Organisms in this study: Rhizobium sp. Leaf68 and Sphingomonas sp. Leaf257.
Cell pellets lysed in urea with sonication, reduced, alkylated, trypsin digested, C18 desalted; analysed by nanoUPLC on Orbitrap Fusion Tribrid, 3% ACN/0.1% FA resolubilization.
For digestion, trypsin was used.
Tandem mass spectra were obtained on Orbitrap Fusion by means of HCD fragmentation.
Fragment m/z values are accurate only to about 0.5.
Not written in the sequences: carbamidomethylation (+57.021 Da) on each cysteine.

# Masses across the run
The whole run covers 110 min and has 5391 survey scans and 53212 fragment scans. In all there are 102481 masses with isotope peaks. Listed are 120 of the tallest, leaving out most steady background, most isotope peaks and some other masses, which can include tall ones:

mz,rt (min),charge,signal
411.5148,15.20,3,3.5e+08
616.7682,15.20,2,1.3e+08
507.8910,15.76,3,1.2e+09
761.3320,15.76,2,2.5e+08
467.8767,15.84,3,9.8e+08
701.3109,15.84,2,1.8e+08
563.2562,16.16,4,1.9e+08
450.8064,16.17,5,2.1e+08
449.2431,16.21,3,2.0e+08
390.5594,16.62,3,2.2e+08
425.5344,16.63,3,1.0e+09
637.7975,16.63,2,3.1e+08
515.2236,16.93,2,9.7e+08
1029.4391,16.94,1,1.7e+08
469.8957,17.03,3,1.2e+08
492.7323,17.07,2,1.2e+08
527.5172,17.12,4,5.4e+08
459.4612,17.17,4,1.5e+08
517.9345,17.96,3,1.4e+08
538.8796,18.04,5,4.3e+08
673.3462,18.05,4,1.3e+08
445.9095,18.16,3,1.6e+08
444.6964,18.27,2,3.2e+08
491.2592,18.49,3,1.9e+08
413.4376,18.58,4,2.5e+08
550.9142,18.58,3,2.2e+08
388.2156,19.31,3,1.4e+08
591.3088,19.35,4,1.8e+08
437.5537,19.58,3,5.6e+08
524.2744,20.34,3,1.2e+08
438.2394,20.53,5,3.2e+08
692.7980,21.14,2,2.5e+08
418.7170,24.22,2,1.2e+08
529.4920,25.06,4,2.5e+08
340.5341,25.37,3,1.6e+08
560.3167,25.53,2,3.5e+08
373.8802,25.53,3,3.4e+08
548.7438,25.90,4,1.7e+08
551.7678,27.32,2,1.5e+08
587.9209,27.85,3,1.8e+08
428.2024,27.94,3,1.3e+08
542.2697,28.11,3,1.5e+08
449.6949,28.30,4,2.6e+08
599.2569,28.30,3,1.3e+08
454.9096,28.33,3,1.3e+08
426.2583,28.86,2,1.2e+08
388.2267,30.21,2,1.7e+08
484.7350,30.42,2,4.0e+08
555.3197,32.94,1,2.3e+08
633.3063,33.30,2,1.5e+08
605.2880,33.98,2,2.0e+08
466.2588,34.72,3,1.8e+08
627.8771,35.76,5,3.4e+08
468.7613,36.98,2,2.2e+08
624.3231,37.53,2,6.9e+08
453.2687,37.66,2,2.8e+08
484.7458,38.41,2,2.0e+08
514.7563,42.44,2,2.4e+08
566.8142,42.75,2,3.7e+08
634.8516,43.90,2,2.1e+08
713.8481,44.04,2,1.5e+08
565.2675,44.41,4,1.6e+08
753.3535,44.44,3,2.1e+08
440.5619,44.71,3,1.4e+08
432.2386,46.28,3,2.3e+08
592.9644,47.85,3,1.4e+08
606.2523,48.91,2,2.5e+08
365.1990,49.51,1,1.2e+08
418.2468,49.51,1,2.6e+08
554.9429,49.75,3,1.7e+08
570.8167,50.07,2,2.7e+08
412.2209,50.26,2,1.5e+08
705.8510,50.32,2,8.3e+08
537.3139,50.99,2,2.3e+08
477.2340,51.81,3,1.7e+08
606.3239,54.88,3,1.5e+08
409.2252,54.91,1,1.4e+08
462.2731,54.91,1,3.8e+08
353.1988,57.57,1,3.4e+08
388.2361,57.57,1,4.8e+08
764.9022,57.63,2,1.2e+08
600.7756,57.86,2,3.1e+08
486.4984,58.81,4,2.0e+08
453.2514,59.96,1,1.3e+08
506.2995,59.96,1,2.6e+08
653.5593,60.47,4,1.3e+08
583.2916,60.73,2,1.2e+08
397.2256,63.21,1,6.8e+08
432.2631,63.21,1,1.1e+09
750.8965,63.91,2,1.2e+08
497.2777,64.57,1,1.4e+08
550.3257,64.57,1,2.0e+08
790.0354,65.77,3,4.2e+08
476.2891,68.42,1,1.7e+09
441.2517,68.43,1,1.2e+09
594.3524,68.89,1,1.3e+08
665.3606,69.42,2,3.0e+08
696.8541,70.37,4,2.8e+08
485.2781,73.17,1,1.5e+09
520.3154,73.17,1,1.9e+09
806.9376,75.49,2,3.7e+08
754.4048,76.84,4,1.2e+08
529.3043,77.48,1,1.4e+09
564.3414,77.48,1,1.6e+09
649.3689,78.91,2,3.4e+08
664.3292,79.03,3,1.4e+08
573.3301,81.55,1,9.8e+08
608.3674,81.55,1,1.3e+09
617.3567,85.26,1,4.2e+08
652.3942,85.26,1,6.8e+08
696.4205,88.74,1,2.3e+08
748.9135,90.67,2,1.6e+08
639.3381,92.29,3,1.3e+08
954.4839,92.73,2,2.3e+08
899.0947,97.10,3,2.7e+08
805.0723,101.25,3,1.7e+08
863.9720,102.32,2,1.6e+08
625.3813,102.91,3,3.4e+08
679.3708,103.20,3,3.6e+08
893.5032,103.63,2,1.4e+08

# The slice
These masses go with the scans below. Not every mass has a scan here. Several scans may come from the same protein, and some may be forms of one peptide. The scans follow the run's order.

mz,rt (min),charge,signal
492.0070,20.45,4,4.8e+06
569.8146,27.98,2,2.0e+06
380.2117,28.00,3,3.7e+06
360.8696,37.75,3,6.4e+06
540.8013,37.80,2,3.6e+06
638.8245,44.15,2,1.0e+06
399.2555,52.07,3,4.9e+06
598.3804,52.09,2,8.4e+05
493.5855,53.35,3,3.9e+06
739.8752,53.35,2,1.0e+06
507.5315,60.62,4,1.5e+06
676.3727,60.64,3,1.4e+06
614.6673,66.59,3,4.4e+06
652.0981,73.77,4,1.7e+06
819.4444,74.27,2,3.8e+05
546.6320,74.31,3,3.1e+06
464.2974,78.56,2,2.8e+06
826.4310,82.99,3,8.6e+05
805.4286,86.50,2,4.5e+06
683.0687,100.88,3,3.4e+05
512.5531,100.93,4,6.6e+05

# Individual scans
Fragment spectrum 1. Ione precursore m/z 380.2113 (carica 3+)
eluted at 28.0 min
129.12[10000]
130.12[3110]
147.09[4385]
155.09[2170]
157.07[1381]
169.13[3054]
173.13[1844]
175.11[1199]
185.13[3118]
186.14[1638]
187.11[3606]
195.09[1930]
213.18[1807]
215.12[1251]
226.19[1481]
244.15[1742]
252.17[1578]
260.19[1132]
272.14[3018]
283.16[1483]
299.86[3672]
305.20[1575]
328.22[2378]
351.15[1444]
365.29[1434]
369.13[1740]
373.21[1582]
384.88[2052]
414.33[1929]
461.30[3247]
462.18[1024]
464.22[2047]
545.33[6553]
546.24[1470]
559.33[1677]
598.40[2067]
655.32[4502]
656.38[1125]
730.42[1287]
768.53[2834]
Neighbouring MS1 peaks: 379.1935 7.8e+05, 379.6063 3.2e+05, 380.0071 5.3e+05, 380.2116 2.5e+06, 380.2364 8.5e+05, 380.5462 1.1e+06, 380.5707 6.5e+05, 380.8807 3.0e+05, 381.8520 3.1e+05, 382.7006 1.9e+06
Likeliest peptide: VDGVLGHGVSAK, 0.95
Protein: 3-isopropylmalate dehydratase large subunit (leuC, A0A147J2F6, Sphingomonas sanguinis)
Assigned peaks: 147.09 (y1) | 305.20 (y3) | 461.30 (y5) | 598.40 (y6) | 299.86 (y6(2+)) | 655.32 (y7) | 328.22 (y7(2+)) | 768.53 (y8) | 384.88 (y8(2+)) | 215.12 (b2) | 272.14 (b3) | 129.12 (y1-H2O) | 187.11 (a2) | 244.15 (a3) | 462.18 (y5+i) | 656.38 (y7+i)

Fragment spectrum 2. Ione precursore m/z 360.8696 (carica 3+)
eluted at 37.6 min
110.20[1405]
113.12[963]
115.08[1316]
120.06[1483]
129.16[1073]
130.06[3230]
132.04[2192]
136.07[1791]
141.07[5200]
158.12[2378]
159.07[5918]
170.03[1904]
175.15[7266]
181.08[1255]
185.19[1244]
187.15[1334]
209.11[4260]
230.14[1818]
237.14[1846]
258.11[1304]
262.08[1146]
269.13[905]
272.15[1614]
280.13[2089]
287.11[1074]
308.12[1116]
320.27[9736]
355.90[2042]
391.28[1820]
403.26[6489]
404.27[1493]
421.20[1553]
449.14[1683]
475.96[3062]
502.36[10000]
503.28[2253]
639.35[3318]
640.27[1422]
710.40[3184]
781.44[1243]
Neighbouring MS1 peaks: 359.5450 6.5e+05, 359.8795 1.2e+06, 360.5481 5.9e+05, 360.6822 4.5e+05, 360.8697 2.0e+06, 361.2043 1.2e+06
Likeliest peptide: IWAAHVVER, 0.99
Protein: 3-isopropylmalate dehydratase large subunit (leuC, A0A147J2F6, Sphingomonas sanguinis)
Assigned peaks: 175.15 (y1) | 403.26 (y3) | 502.36 (y4) | 639.35 (y5) | 320.27 (y5(2+)) | 710.40 (y6) | 355.90 (y6(2+)) | 781.44 (y7) | 391.28 (y7(2+)) | 158.12 (y1-NH3) | 272.15 (a2) | 110.20 (H immonium) | 159.07 (W immonium) | 404.27 (y3+i) | 503.28 (y4+i) | 640.27 (y5+i)

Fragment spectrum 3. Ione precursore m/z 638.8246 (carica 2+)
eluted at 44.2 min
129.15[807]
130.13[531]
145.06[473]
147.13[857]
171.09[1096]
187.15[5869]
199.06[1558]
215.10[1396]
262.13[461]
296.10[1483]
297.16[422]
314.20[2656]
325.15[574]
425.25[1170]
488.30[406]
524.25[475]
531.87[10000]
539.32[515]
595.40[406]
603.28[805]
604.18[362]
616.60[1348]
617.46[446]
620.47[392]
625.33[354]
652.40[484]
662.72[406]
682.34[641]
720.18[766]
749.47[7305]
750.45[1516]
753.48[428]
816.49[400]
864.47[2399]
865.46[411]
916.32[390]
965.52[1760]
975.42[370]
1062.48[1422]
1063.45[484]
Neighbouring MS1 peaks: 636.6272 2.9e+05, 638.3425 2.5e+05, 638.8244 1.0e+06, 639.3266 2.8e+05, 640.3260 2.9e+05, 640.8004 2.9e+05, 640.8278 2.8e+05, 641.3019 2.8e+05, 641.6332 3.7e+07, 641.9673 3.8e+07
Likeliest peptide: TLPTDPGAVYDK, 0.99
Protein: 3-isopropylmalate dehydratase large subunit (leuC, A0A147J2F6, Sphingomonas sanguinis)
Assigned peaks: 147.13 (y1) | 262.13 (y2) | 425.25 (y3) | 524.25 (y4) | 595.40 (y5) | 652.40 (y6) | 749.47 (y7) | 864.47 (y8) | 965.52 (y9) | 1062.48 (y10) | 531.87 (y10(2+)) | 215.10 (b2) | 625.33 (b6) | 682.34 (b7) | 753.48 (b8) | 129.15 (y1-H2O) | 187.15 (a2) | 750.45 (y7+i) | 865.46 (y8+i) | 1063.45 (y10+i)

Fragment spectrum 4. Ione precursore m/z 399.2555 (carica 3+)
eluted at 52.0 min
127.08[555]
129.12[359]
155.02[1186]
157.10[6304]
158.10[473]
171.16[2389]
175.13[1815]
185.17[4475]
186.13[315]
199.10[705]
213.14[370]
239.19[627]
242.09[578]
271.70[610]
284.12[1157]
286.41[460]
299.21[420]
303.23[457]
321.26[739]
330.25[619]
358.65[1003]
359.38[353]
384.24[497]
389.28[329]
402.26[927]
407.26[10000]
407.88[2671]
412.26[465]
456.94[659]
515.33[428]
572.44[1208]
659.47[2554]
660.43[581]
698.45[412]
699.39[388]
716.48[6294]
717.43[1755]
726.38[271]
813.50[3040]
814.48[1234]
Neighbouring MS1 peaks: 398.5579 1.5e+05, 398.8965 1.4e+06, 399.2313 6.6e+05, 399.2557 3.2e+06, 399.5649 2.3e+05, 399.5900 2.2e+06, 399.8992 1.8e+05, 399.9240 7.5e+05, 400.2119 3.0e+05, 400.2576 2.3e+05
Likeliest peptide: ALVVPGSGLVKR, 0.99
Protein: 3-isopropylmalate dehydratase large subunit (leuC, A0A147J2F6, Sphingomonas sanguinis)
Assigned peaks: 175.13 (y1) | 303.23 (y2) | 402.26 (y3) | 515.33 (y4) | 572.44 (y5) | 659.47 (y6) | 330.25 (y6(2+)) | 716.48 (y7) | 358.65 (y7(2+)) | 813.50 (y8) | 407.26 (y8(2+)) | 456.94 (y9(2+)) | 185.17 (b2) | 284.12 (b3) | 384.24 (y3-H2O) | 321.26 (y6-H2O(2+)) | 698.45 (y7-H2O) | 157.10 (y1-H2O or a2) | 660.43 (y6+i) | 717.43 (y7+i) | 814.48 (y8+i)

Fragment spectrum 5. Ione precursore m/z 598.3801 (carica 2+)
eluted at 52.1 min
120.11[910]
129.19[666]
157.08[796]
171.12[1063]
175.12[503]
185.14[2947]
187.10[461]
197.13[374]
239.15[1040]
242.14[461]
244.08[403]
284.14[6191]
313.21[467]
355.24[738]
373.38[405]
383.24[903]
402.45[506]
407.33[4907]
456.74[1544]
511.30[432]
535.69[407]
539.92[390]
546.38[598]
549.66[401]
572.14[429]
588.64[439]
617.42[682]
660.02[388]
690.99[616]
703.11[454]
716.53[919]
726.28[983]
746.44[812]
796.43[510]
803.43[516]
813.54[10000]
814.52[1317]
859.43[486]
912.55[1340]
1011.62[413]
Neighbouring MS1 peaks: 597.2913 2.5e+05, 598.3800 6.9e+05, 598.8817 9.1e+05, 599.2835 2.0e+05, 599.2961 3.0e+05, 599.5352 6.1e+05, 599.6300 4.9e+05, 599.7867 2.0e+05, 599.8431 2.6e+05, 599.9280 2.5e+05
Same neutral mass as scan 4, at another charge and at about the same time. Shared peaks include scan 4's b2, b3, y1, y3, y7, y8, y8(2+) and y9(2+).
Likeliest peptide: ALVVPGSGLVKR, 0.99
Protein: 3-isopropylmalate dehydratase large subunit (leuC, A0A147J2F6, Sphingomonas sanguinis)
Assigned peaks: 175.12 (y1) | 402.45 (y3) | 716.53 (y7) | 813.54 (y8) | 407.33 (y8(2+)) | 912.55 (y9) | 456.74 (y9(2+)) | 1011.62 (y10) | 185.14 (b2) | 284.14 (b3) | 383.24 (b4) | 511.30 (b11(2+)) | 796.43 (y8-NH3) | 355.24 (a4) | 814.52 (y8+i)

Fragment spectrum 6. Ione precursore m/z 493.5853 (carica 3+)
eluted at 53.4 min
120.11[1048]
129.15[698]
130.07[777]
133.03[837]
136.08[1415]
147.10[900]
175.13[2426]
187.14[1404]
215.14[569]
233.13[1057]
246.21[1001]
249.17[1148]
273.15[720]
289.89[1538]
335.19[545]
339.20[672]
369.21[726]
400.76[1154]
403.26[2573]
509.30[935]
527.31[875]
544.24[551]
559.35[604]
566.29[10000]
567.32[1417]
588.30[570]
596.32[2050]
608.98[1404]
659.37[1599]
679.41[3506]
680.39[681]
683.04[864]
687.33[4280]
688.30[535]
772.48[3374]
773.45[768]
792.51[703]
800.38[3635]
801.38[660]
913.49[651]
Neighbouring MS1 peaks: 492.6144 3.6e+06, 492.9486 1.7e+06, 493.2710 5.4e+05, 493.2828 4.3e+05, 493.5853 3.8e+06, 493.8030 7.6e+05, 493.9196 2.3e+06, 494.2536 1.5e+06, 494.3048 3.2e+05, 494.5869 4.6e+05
Likeliest peptide: RPDGTCLIYIDR, 0.99
Protein: 3-isopropylmalate dehydratase large subunit (leuC, A0A147J2F6, Sphingomonas sanguinis)
Assigned peaks: 175.13 (y1) | 403.26 (y3) | 566.29 (y4) | 679.41 (y5) | 792.51 (y6) | 369.21 (b3) | 687.33 (b6) | 800.38 (b7) | 400.76 (b7(2+)) | 913.49 (b8) | 273.15 (y2-NH3) | 509.30 (b5-H2O) | 335.19 (b6-H2O(2+)) | 129.15 (a1) | 527.31 (b5 or y8(2+)) | 136.08 (Y immonium) | 567.32 (y4+i) | 680.39 (y5+i) | 688.30 (b6+i) | 801.38 (b7+i)

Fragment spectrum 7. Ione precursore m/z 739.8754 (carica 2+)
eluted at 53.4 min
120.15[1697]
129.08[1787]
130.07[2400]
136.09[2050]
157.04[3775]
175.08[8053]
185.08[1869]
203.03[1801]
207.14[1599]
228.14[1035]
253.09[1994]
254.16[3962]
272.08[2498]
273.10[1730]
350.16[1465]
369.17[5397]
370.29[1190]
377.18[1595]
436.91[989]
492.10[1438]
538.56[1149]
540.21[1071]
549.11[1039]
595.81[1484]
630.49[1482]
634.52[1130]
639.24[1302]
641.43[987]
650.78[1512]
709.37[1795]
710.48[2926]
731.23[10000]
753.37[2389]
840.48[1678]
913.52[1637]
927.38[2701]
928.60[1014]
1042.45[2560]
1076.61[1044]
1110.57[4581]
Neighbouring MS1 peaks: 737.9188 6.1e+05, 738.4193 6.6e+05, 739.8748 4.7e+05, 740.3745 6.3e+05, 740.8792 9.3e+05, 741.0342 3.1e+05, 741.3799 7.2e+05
Same neutral mass as scan 6, at another charge and at about the same time. Recurring here: scan 6's b3, b8 and y1.
Likeliest peptide: RPDGTCLIYIDR, 0.90
Protein: 3-isopropylmalate dehydratase large subunit (leuC, A0A147J2F6, Sphingomonas sanguinis)
Assigned peaks: 175.08 (y1) | 1110.57 (y9) | 254.16 (b2) | 369.17 (b3) | 913.52 (b8) | 1076.61 (b9) | 157.04 (y1-H2O) | 272.08 (y2-H2O) | 129.08 (a1) | 731.23 (prec-H2O(2+)) | 136.09 (Y immonium) | 370.29 (b3+i)

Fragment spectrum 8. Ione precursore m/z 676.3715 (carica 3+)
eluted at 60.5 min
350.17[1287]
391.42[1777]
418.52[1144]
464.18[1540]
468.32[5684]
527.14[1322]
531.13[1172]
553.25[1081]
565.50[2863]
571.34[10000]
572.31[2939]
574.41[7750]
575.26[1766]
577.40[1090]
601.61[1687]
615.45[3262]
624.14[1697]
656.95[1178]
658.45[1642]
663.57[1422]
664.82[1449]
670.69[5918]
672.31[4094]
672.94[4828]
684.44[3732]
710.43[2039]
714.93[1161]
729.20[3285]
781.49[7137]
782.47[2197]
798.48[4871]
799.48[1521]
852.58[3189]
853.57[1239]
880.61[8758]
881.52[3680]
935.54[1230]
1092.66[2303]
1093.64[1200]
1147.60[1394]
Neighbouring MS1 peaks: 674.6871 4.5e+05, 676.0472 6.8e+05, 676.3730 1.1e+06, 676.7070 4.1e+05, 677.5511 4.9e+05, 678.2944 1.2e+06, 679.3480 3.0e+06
Likeliest peptide: RPELTLAVPDHNLPTTPR, 0.90
Protein: 3-isopropylmalate dehydratase large subunit (leuC, A0A147J2F6, Sphingomonas sanguinis)
Assigned peaks: 571.34 (y5) | 684.44 (y6) | 798.48 (y7) | 935.54 (y8) | 1147.60 (y10) | 574.41 (y10(2+)) | 624.14 (y11(2+)) | 710.43 (b6) | 781.49 (b7) | 391.42 (b7(2+)) | 880.61 (b8) | 1092.66 (b10) | 615.45 (b11(2+)) | 672.31 (b12(2+)) | 729.20 (b13(2+)) | 553.25 (y5-H2O) | 565.50 (y10-H2O(2+)) | 663.57 (b12-H2O(2+)) | 852.58 (a8) | 468.32 (y8(2+) or a4) | 670.69 (prec-H2O(3+)) | 572.31 (y5+i) | 782.47 (b7+i) | 799.48 (y7+i) | 881.52 (b8+i) | 1093.64 (b10+i)

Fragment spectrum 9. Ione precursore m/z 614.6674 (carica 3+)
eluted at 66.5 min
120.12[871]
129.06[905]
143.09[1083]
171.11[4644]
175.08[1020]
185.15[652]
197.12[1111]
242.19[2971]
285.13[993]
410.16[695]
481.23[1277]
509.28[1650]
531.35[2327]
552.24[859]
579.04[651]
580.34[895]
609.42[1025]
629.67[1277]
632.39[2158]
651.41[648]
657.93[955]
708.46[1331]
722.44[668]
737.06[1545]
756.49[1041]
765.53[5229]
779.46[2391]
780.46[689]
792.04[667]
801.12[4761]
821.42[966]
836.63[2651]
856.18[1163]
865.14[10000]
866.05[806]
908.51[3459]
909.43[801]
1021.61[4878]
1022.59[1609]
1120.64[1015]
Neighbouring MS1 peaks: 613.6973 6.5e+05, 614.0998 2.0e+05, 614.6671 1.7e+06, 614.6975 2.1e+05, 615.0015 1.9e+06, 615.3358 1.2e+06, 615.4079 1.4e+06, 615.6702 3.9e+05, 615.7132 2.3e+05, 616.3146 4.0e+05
Likeliest peptide: IGAAGGTGHVIEFTGSVIR, 0.99
Protein: 3-isopropylmalate dehydratase large subunit (leuC, A0A147J2F6, Sphingomonas sanguinis)
Assigned peaks: 175.08 (y1) | 531.35 (y5) | 632.39 (y6) | 779.46 (y7) | 908.51 (y8) | 1021.61 (y9) | 1120.64 (y10) | 629.67 (y11(2+)) | 657.93 (y12(2+)) | 708.46 (y13(2+)) | 737.06 (y14(2+)) | 765.53 (y15(2+)) | 801.12 (y16(2+)) | 836.63 (y17(2+)) | 865.14 (y18(2+)) | 171.11 (b2) | 242.19 (b3) | 722.44 (b9) | 821.42 (b10) | 756.49 (y15-H2O(2+)) | 792.04 (y16-H2O(2+)) | 856.18 (y18-H2O(2+)) | 410.16 (b6-NH3) | 143.09 (a2) | 120.12 (F immonium) | 780.46 (y7+i) | 909.43 (y8+i) | 1022.59 (y9+i)

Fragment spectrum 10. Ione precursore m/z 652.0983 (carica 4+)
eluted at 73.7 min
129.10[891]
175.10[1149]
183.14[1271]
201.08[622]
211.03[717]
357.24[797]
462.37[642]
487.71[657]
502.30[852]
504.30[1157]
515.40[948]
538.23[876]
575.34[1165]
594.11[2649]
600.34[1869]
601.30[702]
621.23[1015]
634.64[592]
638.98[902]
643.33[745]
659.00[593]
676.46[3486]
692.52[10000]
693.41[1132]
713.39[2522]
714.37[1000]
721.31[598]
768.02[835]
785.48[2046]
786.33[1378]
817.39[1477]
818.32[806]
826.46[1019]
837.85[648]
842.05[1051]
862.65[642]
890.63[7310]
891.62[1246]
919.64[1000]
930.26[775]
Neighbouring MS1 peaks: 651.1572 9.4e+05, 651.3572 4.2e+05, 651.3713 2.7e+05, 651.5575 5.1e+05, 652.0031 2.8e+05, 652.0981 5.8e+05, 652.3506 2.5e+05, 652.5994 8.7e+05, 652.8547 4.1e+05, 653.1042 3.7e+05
Likeliest peptide: KDANGNLLPIADPESAQQLDALRR, 0.90
Protein: 3-isopropylmalate dehydratase large subunit (leuC, A0A147J2F6, Sphingomonas sanguinis)
Assigned peaks: 175.10 (y1) | 515.40 (y4) | 692.52 (y12(2+)) | 785.48 (y14(2+)) | 842.05 (y15(2+)) | 890.63 (y16(2+)) | 594.11 (y16(3+)) | 600.34 (b6) | 713.39 (b7) | 357.24 (b7(2+)) | 826.46 (b8) | 462.37 (b9(2+)) | 601.30 (b6+i) | 714.37 (b7+i)

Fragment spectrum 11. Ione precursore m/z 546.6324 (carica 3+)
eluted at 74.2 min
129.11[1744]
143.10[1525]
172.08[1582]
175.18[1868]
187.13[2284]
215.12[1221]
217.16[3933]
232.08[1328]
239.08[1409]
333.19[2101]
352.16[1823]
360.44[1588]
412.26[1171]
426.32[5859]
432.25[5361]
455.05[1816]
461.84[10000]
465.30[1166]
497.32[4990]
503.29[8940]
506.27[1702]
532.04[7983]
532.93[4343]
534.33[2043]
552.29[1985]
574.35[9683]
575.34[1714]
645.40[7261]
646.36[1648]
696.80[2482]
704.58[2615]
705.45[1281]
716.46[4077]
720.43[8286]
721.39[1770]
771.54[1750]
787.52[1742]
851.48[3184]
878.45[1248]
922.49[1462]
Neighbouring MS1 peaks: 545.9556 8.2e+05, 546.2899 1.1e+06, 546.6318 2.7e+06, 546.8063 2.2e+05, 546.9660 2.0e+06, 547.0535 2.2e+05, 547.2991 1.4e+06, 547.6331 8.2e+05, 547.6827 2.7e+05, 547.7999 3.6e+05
Likeliest peptide: THLLSPAMAAAAAVTGR, 0.99
Protein: 3-isopropylmalate dehydratase large subunit (leuC, A0A147J2F6, Sphingomonas sanguinis)
Assigned peaks: 175.18 (y1) | 232.08 (y2) | 333.19 (y3) | 432.25 (y4) | 503.29 (y5) | 574.35 (y6) | 645.40 (y7) | 716.46 (y8) | 787.52 (y9) | 239.08 (b2) | 352.16 (b3) | 465.30 (b4) | 552.29 (b5) | 720.43 (b7) | 851.48 (b8) | 426.32 (b8(2+)) | 922.49 (b9) | 461.84 (b9(2+)) | 497.32 (b10(2+)) | 215.12 (y2-NH3) | 534.33 (b5-H2O) | 575.34 (y6+i) | 646.36 (y7+i) | 721.39 (b7+i)

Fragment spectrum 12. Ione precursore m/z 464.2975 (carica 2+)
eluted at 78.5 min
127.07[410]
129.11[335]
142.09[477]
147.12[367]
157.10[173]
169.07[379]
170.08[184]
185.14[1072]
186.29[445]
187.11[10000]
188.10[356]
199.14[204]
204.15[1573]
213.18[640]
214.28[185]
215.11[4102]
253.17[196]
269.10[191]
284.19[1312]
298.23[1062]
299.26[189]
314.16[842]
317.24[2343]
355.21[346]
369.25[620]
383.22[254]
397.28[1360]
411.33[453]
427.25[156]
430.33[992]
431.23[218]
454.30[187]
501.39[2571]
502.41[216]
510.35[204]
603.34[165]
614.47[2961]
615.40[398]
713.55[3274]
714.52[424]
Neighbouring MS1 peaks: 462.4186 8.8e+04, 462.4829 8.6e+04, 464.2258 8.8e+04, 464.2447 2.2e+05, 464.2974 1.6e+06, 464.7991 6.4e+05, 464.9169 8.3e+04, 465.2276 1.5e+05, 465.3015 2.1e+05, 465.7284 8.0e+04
Likeliest peptide: DVVLAIIGK, 0.99
Protein: 3-isopropylmalate dehydratase large subunit (leuC, A0A147J2F6, Sphingomonas sanguinis)
Assigned peaks: 147.12 (y1) | 204.15 (y2) | 317.24 (y3) | 430.33 (y4) | 501.39 (y5) | 614.47 (y6) | 713.55 (y7) | 215.11 (b2) | 314.16 (b3) | 427.25 (b4) | 129.11 (y1-H2O) | 187.11 (a2) | 431.23 (y4+i) | 502.41 (y5+i) | 615.40 (y6+i) | 714.52 (y7+i)

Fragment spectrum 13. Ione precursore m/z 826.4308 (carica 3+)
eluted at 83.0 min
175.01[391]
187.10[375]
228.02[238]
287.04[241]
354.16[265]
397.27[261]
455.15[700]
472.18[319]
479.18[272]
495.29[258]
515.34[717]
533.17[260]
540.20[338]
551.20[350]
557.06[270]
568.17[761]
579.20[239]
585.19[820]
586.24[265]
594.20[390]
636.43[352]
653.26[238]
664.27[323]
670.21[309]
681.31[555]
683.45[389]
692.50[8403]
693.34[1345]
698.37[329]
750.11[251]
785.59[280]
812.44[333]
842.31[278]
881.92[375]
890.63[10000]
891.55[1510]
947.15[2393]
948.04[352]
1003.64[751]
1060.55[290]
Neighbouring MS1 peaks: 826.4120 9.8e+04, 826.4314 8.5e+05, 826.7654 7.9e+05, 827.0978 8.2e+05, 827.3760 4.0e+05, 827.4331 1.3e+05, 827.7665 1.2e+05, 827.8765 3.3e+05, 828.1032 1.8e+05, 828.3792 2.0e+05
Relative to scan 10, the neutral mass is about 128.09 Da lighter. Recurring here: scan 10's y1, y4, y12(2+), y14(2+) and y16(2+). Shifted by that mass: scan 10's b6 to 472.18 (b5 here), b7 to 585.19 (b6 here), b8 to 698.37 (b7 here).
Likeliest peptide: DANGNLLPIADPESAQQLDALRR, 0.99
Protein: 3-isopropylmalate dehydratase large subunit (leuC, A0A147J2F6, Sphingomonas sanguinis)
Assigned peaks: 175.01 (y1) | 515.34 (y4) | 692.50 (y12(2+)) | 750.11 (y13(2+)) | 785.59 (y14(2+)) | 890.63 (y16(2+)) | 947.15 (y17(2+)) | 1003.64 (y18(2+)) | 1060.55 (y19(2+)) | 187.10 (b2) | 472.18 (b5) | 585.19 (b6) | 698.37 (b7) | 455.15 (b5-NH3) | 681.31 (b7-NH3) | 586.24 (b6+i)

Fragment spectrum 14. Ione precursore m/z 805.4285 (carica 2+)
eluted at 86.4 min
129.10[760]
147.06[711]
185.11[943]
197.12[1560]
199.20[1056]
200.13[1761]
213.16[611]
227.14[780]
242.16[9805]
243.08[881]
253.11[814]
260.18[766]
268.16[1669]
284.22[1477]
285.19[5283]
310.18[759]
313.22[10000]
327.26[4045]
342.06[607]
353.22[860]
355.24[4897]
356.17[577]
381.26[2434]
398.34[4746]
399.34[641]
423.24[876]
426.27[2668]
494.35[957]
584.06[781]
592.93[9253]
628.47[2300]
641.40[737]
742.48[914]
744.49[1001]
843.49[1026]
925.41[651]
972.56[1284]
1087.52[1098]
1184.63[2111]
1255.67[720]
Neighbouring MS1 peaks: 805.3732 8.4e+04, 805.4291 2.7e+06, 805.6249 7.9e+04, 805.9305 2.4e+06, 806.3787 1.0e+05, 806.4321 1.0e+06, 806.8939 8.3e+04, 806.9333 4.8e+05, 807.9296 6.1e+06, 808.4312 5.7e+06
Likeliest peptide: AGLIAPDETTFAYLK, 0.99
Protein: 3-isopropylmalate dehydratase large subunit (leuC, A0A147J2F6, Sphingomonas sanguinis)
Assigned peaks: 147.06 (y1) | 260.18 (y2) | 423.24 (y3) | 494.35 (y4) | 641.40 (y5) | 742.48 (y6) | 843.49 (y7) | 972.56 (y8) | 1087.52 (y9) | 1184.63 (y10) | 592.93 (y10(2+)) | 1255.67 (y11) | 628.47 (y11(2+)) | 242.16 (b3) | 355.24 (b4) | 426.27 (b5) | 327.26 (a4) | 398.34 (a5) | 356.17 (b4+i)

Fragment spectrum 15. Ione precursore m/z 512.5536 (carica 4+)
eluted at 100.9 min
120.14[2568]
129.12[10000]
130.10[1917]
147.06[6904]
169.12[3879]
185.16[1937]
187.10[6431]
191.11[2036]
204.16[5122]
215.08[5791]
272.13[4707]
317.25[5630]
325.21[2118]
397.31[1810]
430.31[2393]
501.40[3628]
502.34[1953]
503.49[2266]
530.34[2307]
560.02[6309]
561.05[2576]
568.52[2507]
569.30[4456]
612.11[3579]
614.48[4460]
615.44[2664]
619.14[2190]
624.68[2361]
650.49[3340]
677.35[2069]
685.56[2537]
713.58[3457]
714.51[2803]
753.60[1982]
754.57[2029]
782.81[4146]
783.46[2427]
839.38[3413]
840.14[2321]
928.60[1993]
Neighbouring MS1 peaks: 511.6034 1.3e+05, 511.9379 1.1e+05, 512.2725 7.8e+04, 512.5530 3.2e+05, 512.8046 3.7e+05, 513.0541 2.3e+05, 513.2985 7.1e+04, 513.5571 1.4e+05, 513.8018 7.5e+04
Against scan 1, this peptide measures about 908.57 Da heavier. Recurring here: that scan's b2, b3 and y1. Moved by the same mass, divided by the ion's charge: that scan's y7(2+) to 782.81 (y16(2+) here), y8(2+) to 839.38 (y17(2+) here).
Likeliest peptide: VDGVLGHGVSAKDVVLAIIGK, 0.99
Protein: 3-isopropylmalate dehydratase large subunit (leuC, A0A147J2F6, Sphingomonas sanguinis)
Assigned peaks: 147.06 (y1) | 204.16 (y2) | 317.25 (y3) | 430.31 (y4) | 501.40 (y5) | 614.48 (y6) | 713.58 (y7) | 685.56 (y14(2+)) | 782.81 (y16(2+)) | 839.38 (y17(2+)) | 560.02 (y17(3+)) | 612.11 (y19(3+)) | 215.08 (b2) | 272.13 (b3) | 129.12 (y1-H2O) | 187.10 (a2)

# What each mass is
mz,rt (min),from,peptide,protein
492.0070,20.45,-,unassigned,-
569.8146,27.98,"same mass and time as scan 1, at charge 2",VDGVLGHGVSAK,leuC
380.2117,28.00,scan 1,VDGVLGHGVSAK,leuC
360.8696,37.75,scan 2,IWAAHVVER,leuC
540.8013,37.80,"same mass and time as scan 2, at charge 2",IWAAHVVER,leuC
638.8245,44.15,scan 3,TLPTDPGAVYDK,leuC
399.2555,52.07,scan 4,ALVVPGSGLVKR,leuC
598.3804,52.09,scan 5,ALVVPGSGLVKR,leuC
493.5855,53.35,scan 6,RPDGTCLIYIDR,leuC
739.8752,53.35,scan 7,RPDGTCLIYIDR,leuC
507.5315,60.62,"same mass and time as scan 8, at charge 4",RPELTLAVPDHNLPTTPR,leuC
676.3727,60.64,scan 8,RPELTLAVPDHNLPTTPR,leuC
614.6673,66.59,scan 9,IGAAGGTGHVIEFTGSVIR,leuC
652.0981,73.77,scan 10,KDANGNLLPIADPESAQQLDALRR,leuC
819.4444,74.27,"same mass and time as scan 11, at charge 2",THLLSPAMAAAAAVTGR,leuC
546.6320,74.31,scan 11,THLLSPAMAAAAAVTGR,leuC
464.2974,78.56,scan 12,DVVLAIIGK,leuC
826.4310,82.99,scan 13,DANGNLLPIADPESAQQLDALRR,leuC
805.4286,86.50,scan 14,AGLIAPDETTFAYLK,leuC
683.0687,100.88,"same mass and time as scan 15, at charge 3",VDGVLGHGVSAKDVVLAIIGK,leuC
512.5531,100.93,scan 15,VDGVLGHGVSAKDVVLAIIGK,leuC

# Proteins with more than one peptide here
- Scans 1, 2, 3, 4, 5, 6, 7, 8, 9, 10, 11, 12, 13, 14 and 15: 13 peptides of 3-isopropylmalate dehydratase large subunit (leuC, A0A147J2F6, Sphingomonas sanguinis). These scans cover residues 12-32, 56-97, 179-218, 239-253, 273-284, 382-393 and 451-467 of its 484 residues.